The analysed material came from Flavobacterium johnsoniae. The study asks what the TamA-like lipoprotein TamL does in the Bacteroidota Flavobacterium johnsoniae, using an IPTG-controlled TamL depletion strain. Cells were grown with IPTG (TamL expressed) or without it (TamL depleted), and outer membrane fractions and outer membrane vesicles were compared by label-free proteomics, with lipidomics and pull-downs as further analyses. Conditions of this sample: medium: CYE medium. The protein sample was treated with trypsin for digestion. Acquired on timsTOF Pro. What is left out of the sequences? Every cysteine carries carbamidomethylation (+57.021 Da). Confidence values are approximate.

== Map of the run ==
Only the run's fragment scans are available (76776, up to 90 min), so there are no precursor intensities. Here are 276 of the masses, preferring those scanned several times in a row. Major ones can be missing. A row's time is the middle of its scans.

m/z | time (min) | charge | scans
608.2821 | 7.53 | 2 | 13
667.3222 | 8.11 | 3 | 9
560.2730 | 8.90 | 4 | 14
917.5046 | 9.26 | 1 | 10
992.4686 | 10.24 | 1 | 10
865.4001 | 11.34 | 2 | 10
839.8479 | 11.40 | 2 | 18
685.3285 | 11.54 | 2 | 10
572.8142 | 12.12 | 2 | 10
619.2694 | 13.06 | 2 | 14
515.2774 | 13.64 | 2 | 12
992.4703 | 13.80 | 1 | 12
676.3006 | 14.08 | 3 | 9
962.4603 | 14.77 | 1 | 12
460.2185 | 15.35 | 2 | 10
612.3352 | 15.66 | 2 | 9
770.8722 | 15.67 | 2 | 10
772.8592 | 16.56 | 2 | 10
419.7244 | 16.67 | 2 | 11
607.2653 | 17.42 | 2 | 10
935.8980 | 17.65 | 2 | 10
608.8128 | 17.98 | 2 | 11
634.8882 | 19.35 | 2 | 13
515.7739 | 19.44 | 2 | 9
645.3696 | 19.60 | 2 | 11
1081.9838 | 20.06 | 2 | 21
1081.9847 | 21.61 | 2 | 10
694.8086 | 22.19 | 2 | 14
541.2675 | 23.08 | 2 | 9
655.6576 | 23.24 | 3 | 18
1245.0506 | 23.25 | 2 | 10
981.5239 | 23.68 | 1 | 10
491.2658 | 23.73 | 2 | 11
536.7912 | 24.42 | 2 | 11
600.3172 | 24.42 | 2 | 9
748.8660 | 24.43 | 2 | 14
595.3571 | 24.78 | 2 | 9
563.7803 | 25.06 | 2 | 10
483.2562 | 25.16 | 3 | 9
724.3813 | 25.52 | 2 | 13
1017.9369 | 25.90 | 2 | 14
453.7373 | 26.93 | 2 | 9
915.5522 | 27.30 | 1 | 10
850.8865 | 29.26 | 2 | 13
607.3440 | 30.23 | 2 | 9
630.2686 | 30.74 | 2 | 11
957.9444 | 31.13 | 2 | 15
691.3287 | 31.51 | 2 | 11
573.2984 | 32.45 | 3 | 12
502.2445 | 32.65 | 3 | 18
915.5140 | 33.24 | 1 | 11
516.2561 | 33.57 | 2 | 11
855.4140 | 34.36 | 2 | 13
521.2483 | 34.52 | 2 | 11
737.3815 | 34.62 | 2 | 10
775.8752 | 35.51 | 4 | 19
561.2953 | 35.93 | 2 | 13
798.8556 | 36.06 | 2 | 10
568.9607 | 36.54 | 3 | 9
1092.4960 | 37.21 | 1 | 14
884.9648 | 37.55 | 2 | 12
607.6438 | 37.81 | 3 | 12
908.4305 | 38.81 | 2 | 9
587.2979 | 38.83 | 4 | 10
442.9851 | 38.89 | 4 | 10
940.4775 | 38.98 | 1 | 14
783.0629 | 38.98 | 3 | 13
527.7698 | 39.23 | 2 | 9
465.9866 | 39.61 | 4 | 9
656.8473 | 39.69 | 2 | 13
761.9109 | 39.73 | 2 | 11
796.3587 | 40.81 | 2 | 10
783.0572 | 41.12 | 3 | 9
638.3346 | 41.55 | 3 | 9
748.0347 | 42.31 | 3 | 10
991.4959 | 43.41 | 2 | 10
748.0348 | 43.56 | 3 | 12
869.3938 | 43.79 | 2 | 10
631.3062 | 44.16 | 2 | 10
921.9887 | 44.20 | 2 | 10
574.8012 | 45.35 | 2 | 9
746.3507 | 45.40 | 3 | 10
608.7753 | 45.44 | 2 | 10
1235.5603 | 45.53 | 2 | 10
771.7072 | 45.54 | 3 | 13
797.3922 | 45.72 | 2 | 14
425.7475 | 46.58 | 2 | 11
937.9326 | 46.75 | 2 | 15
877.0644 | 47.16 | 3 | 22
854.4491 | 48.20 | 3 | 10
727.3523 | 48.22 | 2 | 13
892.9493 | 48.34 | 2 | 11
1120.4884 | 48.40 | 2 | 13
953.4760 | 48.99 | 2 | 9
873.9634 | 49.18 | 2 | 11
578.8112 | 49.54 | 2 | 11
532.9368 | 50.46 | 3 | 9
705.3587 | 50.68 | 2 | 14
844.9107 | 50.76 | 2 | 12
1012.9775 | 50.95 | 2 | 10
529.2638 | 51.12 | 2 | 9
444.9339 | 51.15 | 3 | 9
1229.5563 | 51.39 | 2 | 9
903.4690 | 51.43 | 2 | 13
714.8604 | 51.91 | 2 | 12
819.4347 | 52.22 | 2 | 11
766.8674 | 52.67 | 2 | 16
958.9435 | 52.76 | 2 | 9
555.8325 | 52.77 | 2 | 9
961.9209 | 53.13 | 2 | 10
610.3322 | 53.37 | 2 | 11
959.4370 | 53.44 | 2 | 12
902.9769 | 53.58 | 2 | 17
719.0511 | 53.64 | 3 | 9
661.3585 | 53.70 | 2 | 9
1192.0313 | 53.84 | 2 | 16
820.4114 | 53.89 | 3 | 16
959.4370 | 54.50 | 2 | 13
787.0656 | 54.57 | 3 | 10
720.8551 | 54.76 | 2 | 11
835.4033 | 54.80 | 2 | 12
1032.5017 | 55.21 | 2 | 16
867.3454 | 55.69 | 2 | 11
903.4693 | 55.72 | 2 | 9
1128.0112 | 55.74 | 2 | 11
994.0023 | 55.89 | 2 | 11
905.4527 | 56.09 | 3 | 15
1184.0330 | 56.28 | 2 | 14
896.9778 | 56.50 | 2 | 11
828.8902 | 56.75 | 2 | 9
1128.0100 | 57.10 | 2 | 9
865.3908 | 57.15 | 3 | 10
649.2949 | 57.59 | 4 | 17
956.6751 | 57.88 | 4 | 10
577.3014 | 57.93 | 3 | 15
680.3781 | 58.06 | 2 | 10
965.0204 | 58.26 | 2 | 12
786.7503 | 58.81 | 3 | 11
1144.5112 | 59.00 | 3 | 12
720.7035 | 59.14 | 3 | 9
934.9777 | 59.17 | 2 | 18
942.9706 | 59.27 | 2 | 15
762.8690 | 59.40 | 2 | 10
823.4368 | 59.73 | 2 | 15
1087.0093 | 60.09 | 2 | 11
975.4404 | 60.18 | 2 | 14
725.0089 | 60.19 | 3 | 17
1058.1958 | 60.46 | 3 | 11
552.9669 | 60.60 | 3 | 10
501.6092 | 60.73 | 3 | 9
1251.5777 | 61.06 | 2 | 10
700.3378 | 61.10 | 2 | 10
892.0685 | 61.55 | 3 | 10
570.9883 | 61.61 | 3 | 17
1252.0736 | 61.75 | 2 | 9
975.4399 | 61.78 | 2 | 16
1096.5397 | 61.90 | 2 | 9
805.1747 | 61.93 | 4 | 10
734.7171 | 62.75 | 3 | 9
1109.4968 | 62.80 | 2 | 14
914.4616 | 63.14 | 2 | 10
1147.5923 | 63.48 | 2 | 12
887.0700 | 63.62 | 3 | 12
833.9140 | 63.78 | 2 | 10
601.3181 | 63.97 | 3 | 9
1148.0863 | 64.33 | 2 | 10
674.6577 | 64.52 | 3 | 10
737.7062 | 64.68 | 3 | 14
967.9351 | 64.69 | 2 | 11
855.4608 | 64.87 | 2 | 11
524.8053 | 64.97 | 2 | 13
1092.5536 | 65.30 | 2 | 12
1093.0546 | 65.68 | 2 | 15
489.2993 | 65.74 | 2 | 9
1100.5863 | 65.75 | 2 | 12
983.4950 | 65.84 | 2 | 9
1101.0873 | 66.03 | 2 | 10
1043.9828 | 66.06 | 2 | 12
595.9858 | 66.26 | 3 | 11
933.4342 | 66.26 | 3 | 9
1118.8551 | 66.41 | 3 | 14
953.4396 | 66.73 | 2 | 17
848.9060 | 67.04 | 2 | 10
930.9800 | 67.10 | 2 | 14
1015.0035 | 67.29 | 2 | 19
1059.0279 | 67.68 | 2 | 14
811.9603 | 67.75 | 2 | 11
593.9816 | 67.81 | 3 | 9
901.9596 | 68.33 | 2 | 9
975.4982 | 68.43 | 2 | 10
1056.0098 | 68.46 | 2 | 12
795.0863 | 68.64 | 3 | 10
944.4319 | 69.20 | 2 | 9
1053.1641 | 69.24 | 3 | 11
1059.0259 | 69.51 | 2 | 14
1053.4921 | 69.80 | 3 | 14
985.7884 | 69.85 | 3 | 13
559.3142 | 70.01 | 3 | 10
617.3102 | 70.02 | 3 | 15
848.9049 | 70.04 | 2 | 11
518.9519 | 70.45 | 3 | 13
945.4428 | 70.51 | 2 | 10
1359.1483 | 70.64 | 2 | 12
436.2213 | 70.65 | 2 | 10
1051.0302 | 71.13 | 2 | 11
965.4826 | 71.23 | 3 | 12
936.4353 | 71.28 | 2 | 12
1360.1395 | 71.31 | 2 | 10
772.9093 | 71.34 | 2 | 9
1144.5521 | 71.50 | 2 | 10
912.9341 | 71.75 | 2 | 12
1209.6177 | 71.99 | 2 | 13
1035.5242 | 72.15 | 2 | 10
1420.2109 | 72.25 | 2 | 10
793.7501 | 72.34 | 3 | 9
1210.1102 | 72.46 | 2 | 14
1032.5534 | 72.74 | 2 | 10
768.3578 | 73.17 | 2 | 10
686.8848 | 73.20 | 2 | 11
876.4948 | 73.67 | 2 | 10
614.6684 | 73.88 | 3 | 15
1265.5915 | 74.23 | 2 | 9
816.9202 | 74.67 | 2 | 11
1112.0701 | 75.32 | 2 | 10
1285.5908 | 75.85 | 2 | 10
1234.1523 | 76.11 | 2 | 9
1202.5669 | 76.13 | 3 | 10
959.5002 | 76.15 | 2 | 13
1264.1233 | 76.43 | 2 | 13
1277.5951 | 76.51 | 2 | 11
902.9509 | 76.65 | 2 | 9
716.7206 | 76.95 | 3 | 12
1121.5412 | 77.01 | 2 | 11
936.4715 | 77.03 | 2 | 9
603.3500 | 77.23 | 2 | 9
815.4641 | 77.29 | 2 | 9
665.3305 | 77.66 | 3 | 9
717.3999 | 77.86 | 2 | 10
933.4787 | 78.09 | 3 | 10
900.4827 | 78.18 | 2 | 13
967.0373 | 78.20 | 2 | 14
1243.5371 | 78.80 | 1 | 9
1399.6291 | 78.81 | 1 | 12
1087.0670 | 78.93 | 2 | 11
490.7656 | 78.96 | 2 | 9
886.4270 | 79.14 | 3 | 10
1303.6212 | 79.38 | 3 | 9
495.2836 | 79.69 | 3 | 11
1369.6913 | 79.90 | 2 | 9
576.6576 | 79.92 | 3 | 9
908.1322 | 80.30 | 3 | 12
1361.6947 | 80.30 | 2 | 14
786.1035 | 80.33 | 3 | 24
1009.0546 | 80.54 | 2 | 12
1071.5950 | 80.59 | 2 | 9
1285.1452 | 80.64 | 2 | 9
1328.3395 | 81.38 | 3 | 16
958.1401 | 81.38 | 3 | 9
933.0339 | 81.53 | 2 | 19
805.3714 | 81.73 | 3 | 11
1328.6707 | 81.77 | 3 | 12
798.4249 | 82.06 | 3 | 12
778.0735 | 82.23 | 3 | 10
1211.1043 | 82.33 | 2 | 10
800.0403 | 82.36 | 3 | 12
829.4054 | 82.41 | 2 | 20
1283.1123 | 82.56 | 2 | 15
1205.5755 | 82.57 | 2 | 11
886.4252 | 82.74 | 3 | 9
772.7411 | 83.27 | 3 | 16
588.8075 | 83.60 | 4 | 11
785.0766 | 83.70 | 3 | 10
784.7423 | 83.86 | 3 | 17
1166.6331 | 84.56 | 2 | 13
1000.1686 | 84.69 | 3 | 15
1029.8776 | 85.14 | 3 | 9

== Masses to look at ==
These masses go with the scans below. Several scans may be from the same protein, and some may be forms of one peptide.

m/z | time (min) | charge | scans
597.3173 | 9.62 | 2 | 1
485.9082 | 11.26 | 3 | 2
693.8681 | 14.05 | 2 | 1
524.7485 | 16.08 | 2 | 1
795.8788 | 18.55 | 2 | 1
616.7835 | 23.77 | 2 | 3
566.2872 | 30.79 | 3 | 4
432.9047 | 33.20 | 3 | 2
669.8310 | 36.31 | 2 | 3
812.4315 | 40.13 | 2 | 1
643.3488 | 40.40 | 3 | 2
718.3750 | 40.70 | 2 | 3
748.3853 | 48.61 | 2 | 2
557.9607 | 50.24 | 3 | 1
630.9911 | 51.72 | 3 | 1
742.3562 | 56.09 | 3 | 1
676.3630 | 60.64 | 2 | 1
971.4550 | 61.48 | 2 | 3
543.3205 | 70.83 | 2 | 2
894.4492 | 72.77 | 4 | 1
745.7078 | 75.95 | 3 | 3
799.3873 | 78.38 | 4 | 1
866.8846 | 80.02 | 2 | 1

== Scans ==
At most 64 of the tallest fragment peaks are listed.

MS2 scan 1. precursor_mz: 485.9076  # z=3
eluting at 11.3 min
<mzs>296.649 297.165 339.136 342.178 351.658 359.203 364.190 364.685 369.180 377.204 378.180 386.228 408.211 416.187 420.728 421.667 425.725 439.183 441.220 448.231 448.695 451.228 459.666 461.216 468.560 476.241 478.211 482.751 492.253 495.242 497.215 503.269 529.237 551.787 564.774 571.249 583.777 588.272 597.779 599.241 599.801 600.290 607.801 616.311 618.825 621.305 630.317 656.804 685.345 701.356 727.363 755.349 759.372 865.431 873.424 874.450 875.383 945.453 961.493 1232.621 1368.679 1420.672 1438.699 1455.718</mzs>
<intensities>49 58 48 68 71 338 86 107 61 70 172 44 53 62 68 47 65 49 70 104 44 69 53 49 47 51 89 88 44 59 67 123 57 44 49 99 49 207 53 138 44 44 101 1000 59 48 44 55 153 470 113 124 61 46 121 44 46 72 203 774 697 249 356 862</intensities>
Peptide call: SHNRPYLNDSPR [confident, 99%]
Source protein: SusC-like TonB-dependent receptor (Fjoh_2711, A5FGE4)
Labelled peaks: 359.203 is y(3) | 588.272 is y(5) | 701.356 is y(6) | 616.311 is y(10)(2+) | 1368.679 is y(11) | 339.136 is b(3) | 495.242 is b(4) | 296.649 is b(5)(2+) | 755.349 is b(6) | 378.180 is b(6)(2+) | 342.178 is y(3)-NH3 | 571.249 is y(5)-NH3 | 607.801 is y(10)-NH3(2+) | 478.211 is b(4)-NH3 | 369.180 is b(6)-H2O(2+) | 425.725 is b(7)-H2O(2+) | 583.777 is b(10)-H2O(2+) | 727.363 is a(6) | 408.211 is int. HNR

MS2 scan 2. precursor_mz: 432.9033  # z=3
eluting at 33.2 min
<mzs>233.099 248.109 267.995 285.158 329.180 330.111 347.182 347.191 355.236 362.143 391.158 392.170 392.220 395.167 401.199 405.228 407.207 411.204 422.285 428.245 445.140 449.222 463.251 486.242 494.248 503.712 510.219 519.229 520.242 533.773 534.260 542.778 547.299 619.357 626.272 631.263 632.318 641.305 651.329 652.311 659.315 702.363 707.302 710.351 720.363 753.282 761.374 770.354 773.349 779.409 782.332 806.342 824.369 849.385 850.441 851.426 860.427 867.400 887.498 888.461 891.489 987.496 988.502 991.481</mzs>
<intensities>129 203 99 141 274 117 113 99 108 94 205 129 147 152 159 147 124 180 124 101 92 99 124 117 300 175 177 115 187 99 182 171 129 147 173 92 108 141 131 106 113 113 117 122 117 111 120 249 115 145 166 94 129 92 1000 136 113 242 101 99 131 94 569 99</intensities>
Peptide call: IVPHATMSIEAK [confident, 99%]
Source protein: Transcriptional regulator, TraR/DksA family (SAMN05444388_109111, A0A1M5S3S5)
Labelled peaks: 347.191 is y(3) | 547.299 is y(5) | 779.409 is y(7) | 850.441 is y(8) | 987.496 is y(9) | 494.248 is y(9)(2+) | 542.778 is y(10)(2+) | 619.357 is b(6) | 329.180 is y(3)-H2O | 761.374 is y(7)-H2O | 533.773 is y(10)-H2O(2+) | 534.260 is y(10)-NH3(2+) | 405.228 is int. VPHA | 407.207 is int. PHAT

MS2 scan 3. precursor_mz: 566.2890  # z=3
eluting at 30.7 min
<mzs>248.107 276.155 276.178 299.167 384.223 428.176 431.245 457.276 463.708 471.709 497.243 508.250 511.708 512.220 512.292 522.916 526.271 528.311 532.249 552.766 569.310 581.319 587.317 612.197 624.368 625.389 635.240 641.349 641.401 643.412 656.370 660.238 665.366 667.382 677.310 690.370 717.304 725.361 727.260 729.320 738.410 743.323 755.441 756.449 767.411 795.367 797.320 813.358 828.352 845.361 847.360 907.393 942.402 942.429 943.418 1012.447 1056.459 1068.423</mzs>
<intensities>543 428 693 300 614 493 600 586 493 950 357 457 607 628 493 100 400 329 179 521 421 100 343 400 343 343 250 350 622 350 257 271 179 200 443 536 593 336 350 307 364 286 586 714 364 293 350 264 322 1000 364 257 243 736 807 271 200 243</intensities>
Peptide call: TKQVALNPQYDYEK [confident, 99%]
Source protein: DUF541 domain-containing protein (SAMN05444388_11433, A0A1M6XYU0)
Labelled peaks: 276.155 is y(2) | 717.304 is y(5) | 845.361 is y(6) | 942.429 is y(7) | 471.709 is y(7)(2+) | 1056.459 is y(8) | 457.276 is b(4) | 528.311 is b(5) | 641.401 is b(6) | 755.441 is b(7) | 828.352 is y(6)-NH3 | 725.361 is y(12)-H2O(2+) | 624.368 is b(6)-NH3 | 738.410 is b(7)-NH3

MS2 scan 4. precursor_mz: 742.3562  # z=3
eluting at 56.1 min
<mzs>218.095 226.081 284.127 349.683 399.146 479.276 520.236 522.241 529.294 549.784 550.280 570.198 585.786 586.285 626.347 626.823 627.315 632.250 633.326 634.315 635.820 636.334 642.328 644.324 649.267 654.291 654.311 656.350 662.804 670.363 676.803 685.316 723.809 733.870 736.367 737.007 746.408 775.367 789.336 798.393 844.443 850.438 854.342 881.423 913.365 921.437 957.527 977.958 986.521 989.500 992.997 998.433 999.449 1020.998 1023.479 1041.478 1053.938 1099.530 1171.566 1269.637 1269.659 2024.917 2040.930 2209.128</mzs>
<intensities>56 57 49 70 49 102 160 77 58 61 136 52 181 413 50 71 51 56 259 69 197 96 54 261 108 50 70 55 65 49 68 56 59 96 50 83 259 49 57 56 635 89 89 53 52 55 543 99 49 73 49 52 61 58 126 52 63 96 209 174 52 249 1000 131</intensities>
Peptide call: AISDYMKDNAQNQLLESER [tentative, 60%]; anything else [tentative, 40%]
Source protein: GldN (gldN, Q5EGM2), if the peptide is right
Labelled peaks: 520.236 is y(4) | 633.326 is y(5) | 746.408 is y(6) | 2040.930 is y(17) | 1099.530 is y(9)-NH3 | 549.784 is y(9)-H2O(2+) | 550.280 is y(9)-NH3(2+) | 585.786 is y(10)-NH3(2+) | 642.328 is y(11)-H2O(2+)
Likely interfering peptide: VGSETIKGDPDAVLTVDEPVGK (3+, m/z 742.72): 644.324 is y(6) | 844.443 is y(8) | 957.527 is y(9) | 1269.637 is b(13)

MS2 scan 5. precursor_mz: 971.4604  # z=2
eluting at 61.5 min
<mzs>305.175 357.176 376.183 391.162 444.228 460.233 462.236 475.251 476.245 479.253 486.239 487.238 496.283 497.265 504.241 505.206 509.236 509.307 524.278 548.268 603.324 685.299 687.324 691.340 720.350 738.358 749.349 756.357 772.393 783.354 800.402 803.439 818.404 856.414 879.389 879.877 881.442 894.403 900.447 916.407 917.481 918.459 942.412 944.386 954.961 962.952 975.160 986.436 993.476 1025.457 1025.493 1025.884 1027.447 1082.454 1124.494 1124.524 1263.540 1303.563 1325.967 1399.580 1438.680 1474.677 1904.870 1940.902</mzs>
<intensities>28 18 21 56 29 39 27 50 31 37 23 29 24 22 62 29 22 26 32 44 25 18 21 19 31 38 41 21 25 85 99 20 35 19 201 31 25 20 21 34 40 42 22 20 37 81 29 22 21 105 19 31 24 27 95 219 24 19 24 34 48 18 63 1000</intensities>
Peptide call: FENINTVVFENSNEASK [fairly confident, 90%]
Source protein: Glucosamine-6-phosphate deaminase (Fjoh_2381, A5FHB8)
Labelled peaks: 548.268 is y(5) | 749.349 is y(7) | 1025.457 is y(9) | 1124.524 is y(10) | 1438.680 is y(13) | 391.162 is b(3) | 504.241 is b(4) | 818.404 is b(7) | 917.481 is b(8) | 486.239 is b(4)-H2O | 800.402 is b(7)-H2O | 900.447 is b(8)-NH3 | 962.952 is precursor-NH3(2+) | 357.176 is int. ENI

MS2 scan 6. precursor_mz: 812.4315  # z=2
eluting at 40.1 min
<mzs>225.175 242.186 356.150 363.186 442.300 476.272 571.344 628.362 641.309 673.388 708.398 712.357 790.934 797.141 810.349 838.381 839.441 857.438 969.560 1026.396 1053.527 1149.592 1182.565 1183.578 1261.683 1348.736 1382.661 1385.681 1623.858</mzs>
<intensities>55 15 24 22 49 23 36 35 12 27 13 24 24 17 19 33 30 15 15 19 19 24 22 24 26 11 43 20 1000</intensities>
Peptide call: KISIETNAQYISEK [fairly confident, 90%]
Source protein: SusC-like TonB-dependent receptor (Fjoh_2711, A5FGE4)
Labelled peaks: 363.186 is y(3) | 476.272 is y(4) | 1053.527 is y(9) | 1182.565 is y(10) | 1382.661 is y(12) | 242.186 is b(2) | 442.300 is b(4) | 571.344 is b(5) | 1261.683 is b(11) | 1348.736 is b(12) | 1623.858 is precursor | 1183.578 is y(10) isotope

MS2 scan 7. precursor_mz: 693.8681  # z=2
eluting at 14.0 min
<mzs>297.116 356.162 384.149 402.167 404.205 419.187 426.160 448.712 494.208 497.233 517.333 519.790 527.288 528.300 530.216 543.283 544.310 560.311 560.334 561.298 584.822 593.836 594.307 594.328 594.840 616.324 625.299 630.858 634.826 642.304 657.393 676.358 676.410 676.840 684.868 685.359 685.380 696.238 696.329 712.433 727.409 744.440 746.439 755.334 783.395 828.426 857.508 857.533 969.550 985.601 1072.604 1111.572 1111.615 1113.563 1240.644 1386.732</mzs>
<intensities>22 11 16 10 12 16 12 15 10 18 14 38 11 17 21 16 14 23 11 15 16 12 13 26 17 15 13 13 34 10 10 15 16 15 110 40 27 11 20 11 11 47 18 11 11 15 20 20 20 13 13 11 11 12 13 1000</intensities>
Peptide call: EANSQLAIRQEK [confident, 99%]
Source protein: Transcriptional regulator, TraR/DksA family (SAMN05444388_109111, A0A1M5S3S5)
Labelled peaks: 560.311 is y(4) | 744.440 is y(6) | 857.533 is y(7) | 985.601 is y(8) | 1072.604 is y(9) | 593.836 is y(10)(2+) | 402.167 is b(4) | 530.216 is b(5) | 1111.572 is b(10) | 1240.644 is b(11) | 543.283 is y(4)-NH3 | 727.409 is y(6)-NH3 | 528.300 is y(9)-NH3(2+) | 584.822 is y(10)-H2O(2+) | 297.116 is b(3)-H2O | 384.149 is b(4)-H2O | 625.299 is b(6)-H2O | 696.329 is b(7)-H2O | 684.868 is precursor-H2O(2+) | 685.359 is precursor-NH3(2+) | 1386.732 is precursor

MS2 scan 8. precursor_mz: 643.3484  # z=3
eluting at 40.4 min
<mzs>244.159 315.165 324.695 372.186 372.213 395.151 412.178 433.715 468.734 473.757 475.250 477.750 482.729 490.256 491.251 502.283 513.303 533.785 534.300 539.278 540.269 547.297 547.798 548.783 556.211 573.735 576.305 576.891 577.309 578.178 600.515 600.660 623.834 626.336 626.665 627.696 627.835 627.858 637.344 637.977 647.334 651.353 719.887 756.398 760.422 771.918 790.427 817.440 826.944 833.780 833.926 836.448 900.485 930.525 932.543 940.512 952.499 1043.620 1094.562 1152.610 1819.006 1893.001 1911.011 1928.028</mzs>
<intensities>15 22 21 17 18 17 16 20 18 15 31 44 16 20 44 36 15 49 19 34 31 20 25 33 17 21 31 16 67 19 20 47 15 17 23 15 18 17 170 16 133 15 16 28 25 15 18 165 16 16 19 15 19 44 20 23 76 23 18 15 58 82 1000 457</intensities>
Peptide call: QKENKPCILGLATGSSPK [confident, 99%]
Source protein: Glucosamine-6-phosphate deaminase (Fjoh_2381, A5FHB8)
Labelled peaks: 475.250 is y(5) | 576.305 is y(6) | 647.334 is y(7) | 760.422 is y(8) | 817.440 is y(9) | 930.525 is y(10) | 1043.620 is y(11) | 771.918 is y(15)(2+) | 836.448 is y(16)(2+) | 900.485 is y(17)(2+) | 600.660 is y(17)(3+) | 315.165 is y(7)-H2O(2+) | 513.303 is y(11)-H2O(2+) | 491.251 is b(8)-NH3(2+) | 1094.562 is b(9)-NH3 | 547.297 is b(9)-H2O(2+) | 833.926 is b(16)-H2O(2+) | 637.344 is precursor-H2O(3+) | 1928.028 is precursor | 372.186 is int. KEN | 547.798 is b(9)-H2O(2+) isotope

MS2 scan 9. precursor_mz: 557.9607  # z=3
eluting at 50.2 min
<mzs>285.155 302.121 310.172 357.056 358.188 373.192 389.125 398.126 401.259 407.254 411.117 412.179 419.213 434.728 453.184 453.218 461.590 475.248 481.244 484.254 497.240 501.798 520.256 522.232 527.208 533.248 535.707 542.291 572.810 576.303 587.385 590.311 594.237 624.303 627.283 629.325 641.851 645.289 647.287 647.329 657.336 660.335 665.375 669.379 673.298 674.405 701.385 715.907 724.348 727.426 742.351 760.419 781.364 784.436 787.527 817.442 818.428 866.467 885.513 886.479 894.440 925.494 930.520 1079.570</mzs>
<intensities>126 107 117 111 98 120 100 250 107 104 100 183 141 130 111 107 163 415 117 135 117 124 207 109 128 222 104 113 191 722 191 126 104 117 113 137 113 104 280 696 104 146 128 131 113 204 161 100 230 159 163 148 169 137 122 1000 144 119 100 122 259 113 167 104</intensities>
Relative to scan 8, the neutral mass is about 256.16 Da lighter. Recurring here: that scan's y(5), y(6), y(7), y(8), y(9) and y(10).
Peptide call: ENKPCILGLATGSSPK [fairly confident, 90%]
Source protein: Glucosamine-6-phosphate deaminase (Fjoh_2381, A5FHB8)
Labelled peaks: 475.248 is y(5) | 576.303 is y(6) | 647.329 is y(7) | 760.419 is y(8) | 817.442 is y(9) | 930.520 is y(10) | 742.351 is b(6) | 629.325 is y(7)-H2O | 641.851 is y(13)-H2O(2+) | 724.348 is b(6)-H2O | 419.213 is b(7)-H2O(2+) | 894.440 is b(8)-H2O | 1079.570 is b(10)-NH3 | 590.311 is b(11)-H2O(2+) | 484.254 is int. PCIL

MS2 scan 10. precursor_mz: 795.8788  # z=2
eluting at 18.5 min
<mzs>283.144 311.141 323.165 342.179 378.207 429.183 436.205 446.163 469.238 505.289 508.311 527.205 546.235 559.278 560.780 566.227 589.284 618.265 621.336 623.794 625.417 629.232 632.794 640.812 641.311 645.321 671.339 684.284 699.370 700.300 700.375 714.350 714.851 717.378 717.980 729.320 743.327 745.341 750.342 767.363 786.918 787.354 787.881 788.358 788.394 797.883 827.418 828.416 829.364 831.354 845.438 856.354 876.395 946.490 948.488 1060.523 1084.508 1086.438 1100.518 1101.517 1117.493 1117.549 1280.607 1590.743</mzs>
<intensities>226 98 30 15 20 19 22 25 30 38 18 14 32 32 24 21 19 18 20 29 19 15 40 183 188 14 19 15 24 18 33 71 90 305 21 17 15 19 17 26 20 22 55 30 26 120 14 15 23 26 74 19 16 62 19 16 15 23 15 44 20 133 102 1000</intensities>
Peptide call: YFYGNTQPDKTEK [confident, 99%]
Source protein: SusC-like TonB-dependent receptor (Fjoh_2711, A5FGE4)
Labelled peaks: 505.289 is y(4) | 717.378 is y(6) | 845.438 is y(7) | 946.490 is y(8) | 1060.523 is y(9) | 1117.549 is y(10) | 559.278 is y(10)(2+) | 1280.607 is y(11) | 640.812 is y(11)(2+) | 714.350 is y(12)(2+) | 311.141 is b(2) | 1086.438 is b(9) | 699.370 is y(6)-H2O | 827.418 is y(7)-H2O | 828.416 is y(7)-NH3 | 1100.518 is y(10)-NH3 | 856.354 is b(7)-H2O | 283.144 is a(2) | 787.354 is precursor-NH3(2+) | 1590.743 is precursor | 469.238 is int. QPDK | 641.311 is y(11)(2+) isotope | 714.851 is y(12)(2+) isotope

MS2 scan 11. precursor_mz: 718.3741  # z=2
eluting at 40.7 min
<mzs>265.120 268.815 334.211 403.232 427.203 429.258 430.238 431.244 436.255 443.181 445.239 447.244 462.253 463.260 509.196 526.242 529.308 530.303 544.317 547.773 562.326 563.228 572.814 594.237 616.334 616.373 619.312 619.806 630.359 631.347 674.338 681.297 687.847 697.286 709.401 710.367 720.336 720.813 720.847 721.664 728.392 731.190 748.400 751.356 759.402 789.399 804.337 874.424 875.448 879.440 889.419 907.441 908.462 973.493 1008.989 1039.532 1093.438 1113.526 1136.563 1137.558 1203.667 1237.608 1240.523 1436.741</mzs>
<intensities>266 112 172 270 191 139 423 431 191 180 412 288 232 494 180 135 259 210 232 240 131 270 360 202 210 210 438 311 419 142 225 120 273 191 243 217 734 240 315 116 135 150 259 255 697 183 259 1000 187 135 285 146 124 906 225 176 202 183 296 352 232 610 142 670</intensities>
Peptide call: VVTYVDETVGPTR [confident, 99%]
Source protein: GldN (gldN, Q5EGM2)
Labelled peaks: 430.238 is y(4) | 529.308 is y(5) | 630.359 is y(6) | 759.402 is y(7) | 874.424 is y(8) | 973.493 is y(9) | 1136.563 is y(10) | 1237.608 is y(11) | 619.312 is y(11)(2+) | 463.260 is b(4) | 562.326 is b(5) | 907.441 is b(8) | 445.239 is b(4)-H2O | 544.317 is b(5)-H2O | 889.419 is b(8)-H2O | 1137.558 is y(10) isotope

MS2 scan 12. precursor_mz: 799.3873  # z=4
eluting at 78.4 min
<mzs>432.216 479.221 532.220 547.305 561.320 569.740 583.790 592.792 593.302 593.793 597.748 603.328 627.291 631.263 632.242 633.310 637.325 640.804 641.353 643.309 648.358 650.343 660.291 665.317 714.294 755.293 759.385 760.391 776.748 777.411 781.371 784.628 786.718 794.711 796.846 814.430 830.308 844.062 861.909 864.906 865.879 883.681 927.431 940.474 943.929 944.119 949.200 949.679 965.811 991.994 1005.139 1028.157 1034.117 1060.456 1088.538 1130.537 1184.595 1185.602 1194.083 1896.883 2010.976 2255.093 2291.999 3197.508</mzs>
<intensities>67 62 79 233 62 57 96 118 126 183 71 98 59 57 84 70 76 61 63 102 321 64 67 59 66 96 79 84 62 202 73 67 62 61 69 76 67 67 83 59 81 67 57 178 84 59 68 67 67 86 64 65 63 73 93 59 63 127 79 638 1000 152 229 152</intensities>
Peptide call: ATSHFVGLPDSQIHFMELPFYETGTIEK [fairly confident, 90%]
Source protein: Glucosamine-6-phosphate deaminase (Fjoh_2381, A5FHB8)
Labelled peaks: 547.305 is y(5) | 648.358 is y(6) | 777.411 is y(7) | 940.474 is y(8) | 1184.595 is y(10) | 592.792 is y(10)(2+) | 794.711 is y(20)(3+) | 643.309 is b(6) | 633.310 is b(17)(3+) | 2010.976 is b(18) | 2255.093 is b(20) | 759.385 is y(7)-H2O | 583.790 is y(10)-H2O(2+)

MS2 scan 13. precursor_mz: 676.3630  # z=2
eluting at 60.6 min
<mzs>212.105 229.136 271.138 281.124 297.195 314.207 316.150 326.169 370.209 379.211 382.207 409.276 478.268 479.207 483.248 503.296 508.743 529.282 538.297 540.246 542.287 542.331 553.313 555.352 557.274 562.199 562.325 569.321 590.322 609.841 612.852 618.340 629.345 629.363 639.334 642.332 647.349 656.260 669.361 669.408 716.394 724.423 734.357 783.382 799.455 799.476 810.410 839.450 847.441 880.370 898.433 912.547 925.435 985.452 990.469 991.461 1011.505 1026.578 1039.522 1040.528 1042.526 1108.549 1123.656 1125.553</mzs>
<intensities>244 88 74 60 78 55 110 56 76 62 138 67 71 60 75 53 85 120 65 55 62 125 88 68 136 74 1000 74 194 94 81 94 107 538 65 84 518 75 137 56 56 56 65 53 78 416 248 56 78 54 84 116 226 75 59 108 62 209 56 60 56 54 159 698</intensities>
Peptide call: LISLDYGSQLSR [confident, 99%]
Source protein: DUF4861 domain-containing protein (SAMN05444388_11263, A0A1M5TVU9)
Labelled peaks: 503.296 is y(4) | 590.322 is y(5) | 647.349 is y(6) | 810.410 is y(7) | 925.435 is y(8) | 1125.553 is y(10) | 314.207 is b(3) | 629.345 is y(6)-H2O | 409.276 is b(4)-H2O | 316.150 is int. SLD

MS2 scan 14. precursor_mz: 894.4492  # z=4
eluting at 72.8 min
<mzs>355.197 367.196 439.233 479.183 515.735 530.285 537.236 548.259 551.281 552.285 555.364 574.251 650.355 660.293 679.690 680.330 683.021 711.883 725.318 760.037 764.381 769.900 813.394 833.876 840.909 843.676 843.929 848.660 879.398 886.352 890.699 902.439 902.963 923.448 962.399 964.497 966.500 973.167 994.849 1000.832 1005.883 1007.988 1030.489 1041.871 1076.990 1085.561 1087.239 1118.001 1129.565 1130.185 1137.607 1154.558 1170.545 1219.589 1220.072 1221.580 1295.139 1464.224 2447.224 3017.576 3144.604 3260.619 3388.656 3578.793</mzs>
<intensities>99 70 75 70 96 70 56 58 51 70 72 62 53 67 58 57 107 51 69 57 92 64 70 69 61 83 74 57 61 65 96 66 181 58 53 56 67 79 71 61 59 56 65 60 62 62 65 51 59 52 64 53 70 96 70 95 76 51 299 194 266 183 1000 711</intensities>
Peptide call: SVEDEVTNRVPASFLQEHDNAVFILDKEASSK [fairly confident, 90%]
Source protein: Glucosamine-6-phosphate deaminase (Fjoh_2381, A5FHB8)
Labelled peaks: 764.381 is y(7) | 439.233 is y(8)(2+) | 1137.607 is y(10) | 760.037 is y(20)(3+) | 3144.604 is y(28) | 3388.656 is y(30) | 1030.489 is b(9) | 515.735 is b(9)(2+) | 1129.565 is b(10) | 680.330 is b(18)(3+) | 1219.589 is b(22)(2+) | 813.394 is b(22)(3+) | 355.197 is int. VPAS

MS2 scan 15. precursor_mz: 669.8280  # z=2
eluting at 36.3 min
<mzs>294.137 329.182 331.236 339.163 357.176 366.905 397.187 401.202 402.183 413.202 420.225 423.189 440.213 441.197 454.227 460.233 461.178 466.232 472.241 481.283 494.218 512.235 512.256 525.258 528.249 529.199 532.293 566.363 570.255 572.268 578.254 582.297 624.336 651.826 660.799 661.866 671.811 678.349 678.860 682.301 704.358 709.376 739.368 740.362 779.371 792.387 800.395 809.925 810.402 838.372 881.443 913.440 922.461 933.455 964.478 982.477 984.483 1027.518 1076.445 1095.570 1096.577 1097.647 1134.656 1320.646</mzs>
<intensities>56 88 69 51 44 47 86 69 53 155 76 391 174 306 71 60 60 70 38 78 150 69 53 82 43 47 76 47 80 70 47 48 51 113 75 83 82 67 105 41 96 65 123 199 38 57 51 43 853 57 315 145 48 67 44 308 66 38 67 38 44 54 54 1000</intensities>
Peptide call: QDLTAADVSQYK [confident, 99%]
Source protein: a variant or close relative of GldN (gldN, Q5EGM2)
Labelled peaks: 525.258 is y(4) | 624.336 is y(5) | 739.368 is y(6) | 810.402 is y(7) | 881.443 is y(8) | 982.477 is y(9) | 1095.570 is y(10) | 357.176 is b(3) | 420.225 is y(3)-H2O | 792.387 is y(7)-H2O | 397.187 is y(7)-NH3(2+) | 964.478 is y(9)-H2O | 339.163 is b(3)-H2O | 440.213 is b(4)-H2O | 441.197 is b(4)-NH3 | 512.235 is b(5)-NH3 | 582.297 is b(6)-H2O | 329.182 is a(3) | 401.202 is int. DLTA | 1096.577 is y(10) isotope

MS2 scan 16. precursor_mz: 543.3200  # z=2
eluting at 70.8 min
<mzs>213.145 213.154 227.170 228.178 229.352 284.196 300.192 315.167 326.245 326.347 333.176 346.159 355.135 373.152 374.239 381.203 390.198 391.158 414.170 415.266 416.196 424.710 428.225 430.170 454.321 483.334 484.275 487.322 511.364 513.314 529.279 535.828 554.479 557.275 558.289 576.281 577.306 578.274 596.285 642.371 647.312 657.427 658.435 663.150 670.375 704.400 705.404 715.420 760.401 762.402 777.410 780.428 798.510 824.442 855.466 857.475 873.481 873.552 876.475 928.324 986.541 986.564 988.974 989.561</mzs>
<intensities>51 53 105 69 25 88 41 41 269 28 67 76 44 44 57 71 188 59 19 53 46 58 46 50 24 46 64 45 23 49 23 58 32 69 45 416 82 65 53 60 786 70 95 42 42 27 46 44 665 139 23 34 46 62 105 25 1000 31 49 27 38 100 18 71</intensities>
Peptide call: VILLAWGEGK [confident, 99%]
Source protein: Glucosamine-6-phosphate deaminase (Fjoh_2381, A5FHB8)
Labelled peaks: 333.176 is y(3) | 390.198 is y(4) | 576.281 is y(5) | 647.312 is y(6) | 760.401 is y(7) | 873.481 is y(8) | 986.564 is y(9) | 326.245 is b(3) | 315.167 is y(3)-H2O | 855.466 is y(8)-H2O | 373.152 is int. WGE | 430.170 is int. WGEG

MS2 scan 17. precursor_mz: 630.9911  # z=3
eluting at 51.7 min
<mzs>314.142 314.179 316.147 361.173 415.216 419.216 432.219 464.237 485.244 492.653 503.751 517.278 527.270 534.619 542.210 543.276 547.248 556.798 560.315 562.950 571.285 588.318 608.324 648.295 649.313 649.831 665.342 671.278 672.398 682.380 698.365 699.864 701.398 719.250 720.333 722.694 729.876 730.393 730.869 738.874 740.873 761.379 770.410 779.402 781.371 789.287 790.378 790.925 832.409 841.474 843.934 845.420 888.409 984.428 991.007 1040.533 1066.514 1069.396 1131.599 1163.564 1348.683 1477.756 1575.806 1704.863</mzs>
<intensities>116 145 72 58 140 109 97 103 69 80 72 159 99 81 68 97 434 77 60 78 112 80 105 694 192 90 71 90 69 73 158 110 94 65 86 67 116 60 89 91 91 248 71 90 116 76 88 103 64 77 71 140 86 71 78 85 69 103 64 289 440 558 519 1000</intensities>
Peptide call: SVEVQGKPFSAITDAEGR [confident, 99%]
Source protein: SusC-like TonB-dependent receptor (Fjoh_2711, A5FGE4)
Labelled peaks: 432.219 is y(4) | 547.248 is y(5) | 648.295 is y(6) | 761.379 is y(7) | 832.409 is y(8) | 1066.514 is y(10) | 1163.564 is y(11) | 1348.683 is y(13) | 738.874 is y(14)(2+) | 1575.806 is y(15) | 1704.863 is y(16) | 316.147 is b(3) | 415.216 is b(4) | 543.276 is b(5) | 729.876 is y(14)-H2O(2+) | 779.402 is y(15)-H2O(2+) | 843.934 is y(16)-H2O(2+) | 556.798 is b(11)-H2O(2+) | 314.179 is int. QGK

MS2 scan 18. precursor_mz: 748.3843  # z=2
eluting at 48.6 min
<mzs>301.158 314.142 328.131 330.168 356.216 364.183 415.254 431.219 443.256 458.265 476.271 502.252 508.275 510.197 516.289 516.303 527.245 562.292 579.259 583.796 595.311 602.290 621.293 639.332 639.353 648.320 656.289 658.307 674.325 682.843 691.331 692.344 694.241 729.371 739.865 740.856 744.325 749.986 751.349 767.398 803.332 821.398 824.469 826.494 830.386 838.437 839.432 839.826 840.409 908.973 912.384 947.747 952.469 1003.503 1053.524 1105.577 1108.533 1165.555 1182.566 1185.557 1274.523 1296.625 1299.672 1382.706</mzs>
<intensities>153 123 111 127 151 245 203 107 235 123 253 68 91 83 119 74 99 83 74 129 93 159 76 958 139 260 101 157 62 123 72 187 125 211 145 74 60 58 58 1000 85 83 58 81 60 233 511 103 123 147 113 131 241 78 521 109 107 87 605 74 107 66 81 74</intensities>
Compared with scan 6, the neutral mass is about 128.09 Da lighter. The peaks in common include that scan's y(4), y(9) and y(10). Shifted by that mass: scan 6's b(5) to 443.256 (b(4) here).
Peptide call: ISIETNAQYISEK [confident, 99%]
Source protein: SusC-like TonB-dependent receptor (Fjoh_2711, A5FGE4)
Labelled peaks: 476.271 is y(4) | 639.332 is y(5) | 767.398 is y(6) | 838.437 is y(7) | 952.469 is y(8) | 1053.524 is y(9) | 1182.566 is y(10) | 648.320 is y(11)(2+) | 1382.706 is y(12) | 443.256 is b(4) | 729.371 is b(7) | 458.265 is y(4)-H2O | 821.398 is y(7)-NH3 | 1165.555 is y(10)-NH3 | 682.843 is y(12)-H2O(2+) | 839.432 is b(8)-H2O | 840.409 is b(8)-NH3 | 415.254 is a(4) | 739.865 is precursor-NH3(2+) | 330.168 is int. SIE

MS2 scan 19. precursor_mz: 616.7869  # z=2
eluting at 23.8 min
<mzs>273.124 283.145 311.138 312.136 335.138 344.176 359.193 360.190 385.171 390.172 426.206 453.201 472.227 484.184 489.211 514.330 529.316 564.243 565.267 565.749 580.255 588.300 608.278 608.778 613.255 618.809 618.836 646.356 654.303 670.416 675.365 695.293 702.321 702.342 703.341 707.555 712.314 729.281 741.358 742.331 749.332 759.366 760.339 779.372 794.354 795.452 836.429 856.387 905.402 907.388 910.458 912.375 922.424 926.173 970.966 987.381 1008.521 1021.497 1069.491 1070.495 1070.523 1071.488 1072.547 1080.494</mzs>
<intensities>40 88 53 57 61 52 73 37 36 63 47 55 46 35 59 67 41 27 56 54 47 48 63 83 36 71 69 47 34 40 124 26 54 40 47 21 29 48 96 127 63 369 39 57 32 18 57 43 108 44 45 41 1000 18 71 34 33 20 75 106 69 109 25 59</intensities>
Relative to scan 10, the neutral mass is about 358.18 Da lighter. Shared peaks include scan 10's b(2). Moved by the same mass: that scan's y(6) to 359.193 (y(3) here), y(8) to 588.300 (y(5) here), y(9) to 702.342 (y(6) here), y(10) to 759.366 (y(7) here), y(11) to 922.424 (y(8) here).
Peptide call: YFYGNTQPDK [confident, 99%]
Source protein: SusC-like TonB-dependent receptor (Fjoh_2711, A5FGE4)
Labelled peaks: 359.193 is y(3) | 588.300 is y(5) | 702.342 is y(6) | 759.366 is y(7) | 922.424 is y(8) | 1069.491 is y(9) | 311.138 is b(2) | 741.358 is y(7)-H2O | 742.331 is y(7)-NH3 | 905.402 is y(8)-NH3 | 453.201 is y(8)-NH3(2+) | 729.281 is b(6)-NH3 | 283.145 is a(2) | 608.278 is precursor-NH3(2+) | 608.778 is precursor-NH3(2+) isotope

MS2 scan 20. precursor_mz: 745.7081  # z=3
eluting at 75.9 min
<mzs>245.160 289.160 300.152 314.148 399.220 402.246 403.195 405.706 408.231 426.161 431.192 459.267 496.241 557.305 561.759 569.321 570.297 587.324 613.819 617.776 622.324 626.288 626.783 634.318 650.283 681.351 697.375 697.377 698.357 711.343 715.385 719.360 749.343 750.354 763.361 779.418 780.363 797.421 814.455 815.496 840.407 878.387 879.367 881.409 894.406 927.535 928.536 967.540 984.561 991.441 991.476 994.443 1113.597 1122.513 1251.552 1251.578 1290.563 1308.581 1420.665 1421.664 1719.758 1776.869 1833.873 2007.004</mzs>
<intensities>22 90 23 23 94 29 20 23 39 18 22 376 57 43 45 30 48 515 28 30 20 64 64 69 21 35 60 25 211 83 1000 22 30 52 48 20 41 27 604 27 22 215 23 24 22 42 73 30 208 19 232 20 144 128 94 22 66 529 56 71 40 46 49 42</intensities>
Peptide call: DLNKYDELMEGLVQQGINR [confident, 99%]
Source protein: DUF541 domain-containing protein (SAMN05444388_11433, A0A1M6XYU0)
Labelled peaks: 289.160 is y(2) | 402.246 is y(3) | 459.267 is y(4) | 587.324 is y(5) | 715.385 is y(6) | 814.455 is y(7) | 927.535 is y(8) | 984.561 is y(9) | 1113.597 is y(10) | 557.305 is y(10)(2+) | 2007.004 is y(17) | 634.318 is b(5) | 749.343 is b(6) | 878.387 is b(7) | 991.476 is b(8) | 496.241 is b(8)(2+) | 1122.513 is b(9) | 561.759 is b(9)(2+) | 1251.552 is b(10) | 626.288 is b(10)(2+) | 1308.581 is b(11) | 1421.664 is b(12) | 711.343 is b(12)(2+) | 1776.869 is b(15) | 1833.873 is b(16) | 570.297 is y(5)-NH3 | 698.357 is y(6)-NH3 | 797.421 is y(7)-NH3 | 399.220 is y(7)-NH3(2+) | 967.540 is y(9)-NH3 | 613.819 is y(11)-H2O(2+) | 431.192 is b(7)-NH3(2+) | 617.776 is b(10)-NH3(2+) | 1290.563 is b(11)-H2O | 314.148 is int. QQG

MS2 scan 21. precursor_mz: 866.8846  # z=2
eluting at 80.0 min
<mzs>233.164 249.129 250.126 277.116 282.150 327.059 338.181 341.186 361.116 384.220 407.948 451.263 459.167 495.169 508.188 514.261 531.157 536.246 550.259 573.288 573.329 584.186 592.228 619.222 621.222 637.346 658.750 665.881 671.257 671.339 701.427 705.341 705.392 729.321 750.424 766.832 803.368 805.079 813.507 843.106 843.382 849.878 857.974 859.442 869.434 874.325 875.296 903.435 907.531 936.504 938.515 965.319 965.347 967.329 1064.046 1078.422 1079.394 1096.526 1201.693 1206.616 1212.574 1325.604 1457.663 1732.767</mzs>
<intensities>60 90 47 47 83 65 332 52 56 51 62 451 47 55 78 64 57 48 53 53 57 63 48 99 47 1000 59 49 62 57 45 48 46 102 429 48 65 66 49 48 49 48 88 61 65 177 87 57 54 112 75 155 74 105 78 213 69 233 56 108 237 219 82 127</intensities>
Peptide call: EFMNDCWLWLYR [confident, 99%]
Source protein: Glucosamine-6-phosphate deaminase (Fjoh_2381, A5FHB8)
Labelled peaks: 338.181 is y(2) | 451.263 is y(3) | 637.346 is y(4) | 750.424 is y(5) | 936.504 is y(6) | 1096.526 is y(7) | 1325.604 is y(9) | 277.116 is b(2) | 619.222 is b(5)-H2O | 965.319 is b(7)-H2O | 1079.394 is b(8)-NH3 | 361.116 is int. MND

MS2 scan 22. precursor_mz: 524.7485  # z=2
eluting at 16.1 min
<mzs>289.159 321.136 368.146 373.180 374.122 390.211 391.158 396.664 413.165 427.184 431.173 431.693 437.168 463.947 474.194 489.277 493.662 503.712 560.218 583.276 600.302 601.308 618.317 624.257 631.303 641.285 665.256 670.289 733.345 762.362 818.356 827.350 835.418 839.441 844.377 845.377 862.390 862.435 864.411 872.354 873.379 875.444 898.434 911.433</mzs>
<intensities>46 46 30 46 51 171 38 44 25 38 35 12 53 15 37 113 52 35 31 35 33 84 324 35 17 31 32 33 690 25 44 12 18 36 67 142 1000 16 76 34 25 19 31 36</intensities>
Peptide call: SVEDEVTNR [confident, 99%]
Source protein: Glucosamine-6-phosphate deaminase (Fjoh_2381, A5FHB8)
Labelled peaks: 289.159 is y(2) | 390.211 is y(3) | 489.277 is y(4) | 618.317 is y(5) | 733.345 is y(6) | 862.390 is y(7) | 431.693 is y(7)(2+) | 431.173 is b(4) | 560.218 is b(5) | 373.180 is y(3)-NH3 | 600.302 is y(5)-H2O | 844.377 is y(7)-H2O | 845.377 is y(7)-NH3 | 413.165 is b(4)-H2O | 641.285 is b(6)-H2O

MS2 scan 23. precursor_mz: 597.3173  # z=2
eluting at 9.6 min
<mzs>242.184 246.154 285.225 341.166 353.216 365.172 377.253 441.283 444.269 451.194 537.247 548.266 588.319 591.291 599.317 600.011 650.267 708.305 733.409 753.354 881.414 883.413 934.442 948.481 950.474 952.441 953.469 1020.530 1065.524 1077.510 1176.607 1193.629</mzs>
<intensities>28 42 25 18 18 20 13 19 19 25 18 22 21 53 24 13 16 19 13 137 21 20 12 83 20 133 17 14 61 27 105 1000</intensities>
Peptide call: KLAQYQSEAR [confident, 99%]
Source protein: DUF541 domain-containing protein (SAMN05444388_11433, A0A1M6XYU0)
Labelled peaks: 246.154 is y(2) | 753.354 is y(6) | 881.414 is y(7) | 952.441 is y(8) | 1065.524 is y(9) | 242.184 is b(2) | 441.283 is b(4) | 948.481 is b(8) | 934.442 is y(8)-H2O | 285.225 is a(3) | 588.319 is precursor-H2O(2+) | 1193.629 is precursor

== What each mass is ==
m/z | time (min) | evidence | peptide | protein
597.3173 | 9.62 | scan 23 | KLAQYQSEAR | DUF541 domain-containing protein (A0A1M6XYU0)
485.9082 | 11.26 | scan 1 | SHNRPYLNDSPR | SusC-like TonB-dependent receptor (A5FGE4)
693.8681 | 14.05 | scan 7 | EANSQLAIRQEK | Transcriptional regulator, TraR/DksA family (A0A1M5S3S5)
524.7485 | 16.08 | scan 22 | SVEDEVTNR | Glucosamine-6-phosphate deaminase (A5FHB8)
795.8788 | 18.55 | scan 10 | YFYGNTQPDKTEK | SusC-like TonB-dependent receptor (A5FGE4)
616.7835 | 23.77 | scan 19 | YFYGNTQPDK | SusC-like TonB-dependent receptor (A5FGE4)
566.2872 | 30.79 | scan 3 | TKQVALNPQYDYEK | DUF541 domain-containing protein (A0A1M6XYU0)
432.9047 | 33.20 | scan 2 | IVPHATMSIEAK | Transcriptional regulator, TraR/DksA family (A0A1M5S3S5)
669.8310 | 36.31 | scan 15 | QDLTAADVSQYK | a variant or close relative of gldN
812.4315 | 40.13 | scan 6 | KISIETNAQYISEK | SusC-like TonB-dependent receptor (A5FGE4)
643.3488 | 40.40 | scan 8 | QKENKPCILGLATGSSPK | Glucosamine-6-phosphate deaminase (A5FHB8)
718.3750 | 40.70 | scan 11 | VVTYVDETVGPTR | gldN
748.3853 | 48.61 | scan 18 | ISIETNAQYISEK | SusC-like TonB-dependent receptor (A5FGE4)
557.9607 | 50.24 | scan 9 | ENKPCILGLATGSSPK | Glucosamine-6-phosphate deaminase (A5FHB8)
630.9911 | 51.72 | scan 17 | SVEVQGKPFSAITDAEGR | SusC-like TonB-dependent receptor (A5FGE4)
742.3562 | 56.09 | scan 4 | AISDYMKDNAQNQLLESER (uncertain) | gldN, if the peptide is right
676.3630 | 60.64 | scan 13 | LISLDYGSQLSR | DUF4861 domain-containing protein (A0A1M5TVU9)
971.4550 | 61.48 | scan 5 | FENINTVVFENSNEASK | Glucosamine-6-phosphate deaminase (A5FHB8)
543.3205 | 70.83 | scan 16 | VILLAWGEGK | Glucosamine-6-phosphate deaminase (A5FHB8)
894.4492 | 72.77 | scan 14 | SVEDEVTNRVPASFLQEHDNAVFILDKEASSK | Glucosamine-6-phosphate deaminase (A5FHB8)
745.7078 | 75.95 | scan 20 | DLNKYDELMEGLVQQGINR | DUF541 domain-containing protein (A0A1M6XYU0)
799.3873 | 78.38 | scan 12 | ATSHFVGLPDSQIHFMELPFYETGTIEK | Glucosamine-6-phosphate deaminase (A5FHB8)
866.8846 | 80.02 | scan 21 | EFMNDCWLWLYR | Glucosamine-6-phosphate deaminase (A5FHB8)

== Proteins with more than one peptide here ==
- Scans 1, 6, 10, 17, 18 and 19: 6 peptides of SusC-like TonB-dependent receptor (Fjoh_2711, A5FGE4). These scans cover residues 43-60, 392-417 and 576-588 of its 1032 residues.
- Scans 2 and 7: 2 peptides of Transcriptional regulator, TraR/DksA family (SAMN05444388_109111, A0A1M5S3S5). These scans cover residues 66-77 and 111-122 of its 126 residues.
- Scans 3, 20 and 23: 3 peptides of DUF541 domain-containing protein (SAMN05444388_11433, A0A1M6XYU0). These scans cover residues 85-98, 115-133 and 143-152 of its 229 residues.
- Scans 5, 8, 9, 12, 14, 16, 21 and 22: 8 peptides of Glucosamine-6-phosphate deaminase (Fjoh_2381, A5FHB8). These scans cover residues 16-32, 46-63, 217-226, 233-264, 467-494 and 548-559 of its 642 residues.
- Scans 11 and 15: 2 peptides of GldN (gldN, Q5EGM2) or of its close relatives. Scan 4 may belong here too.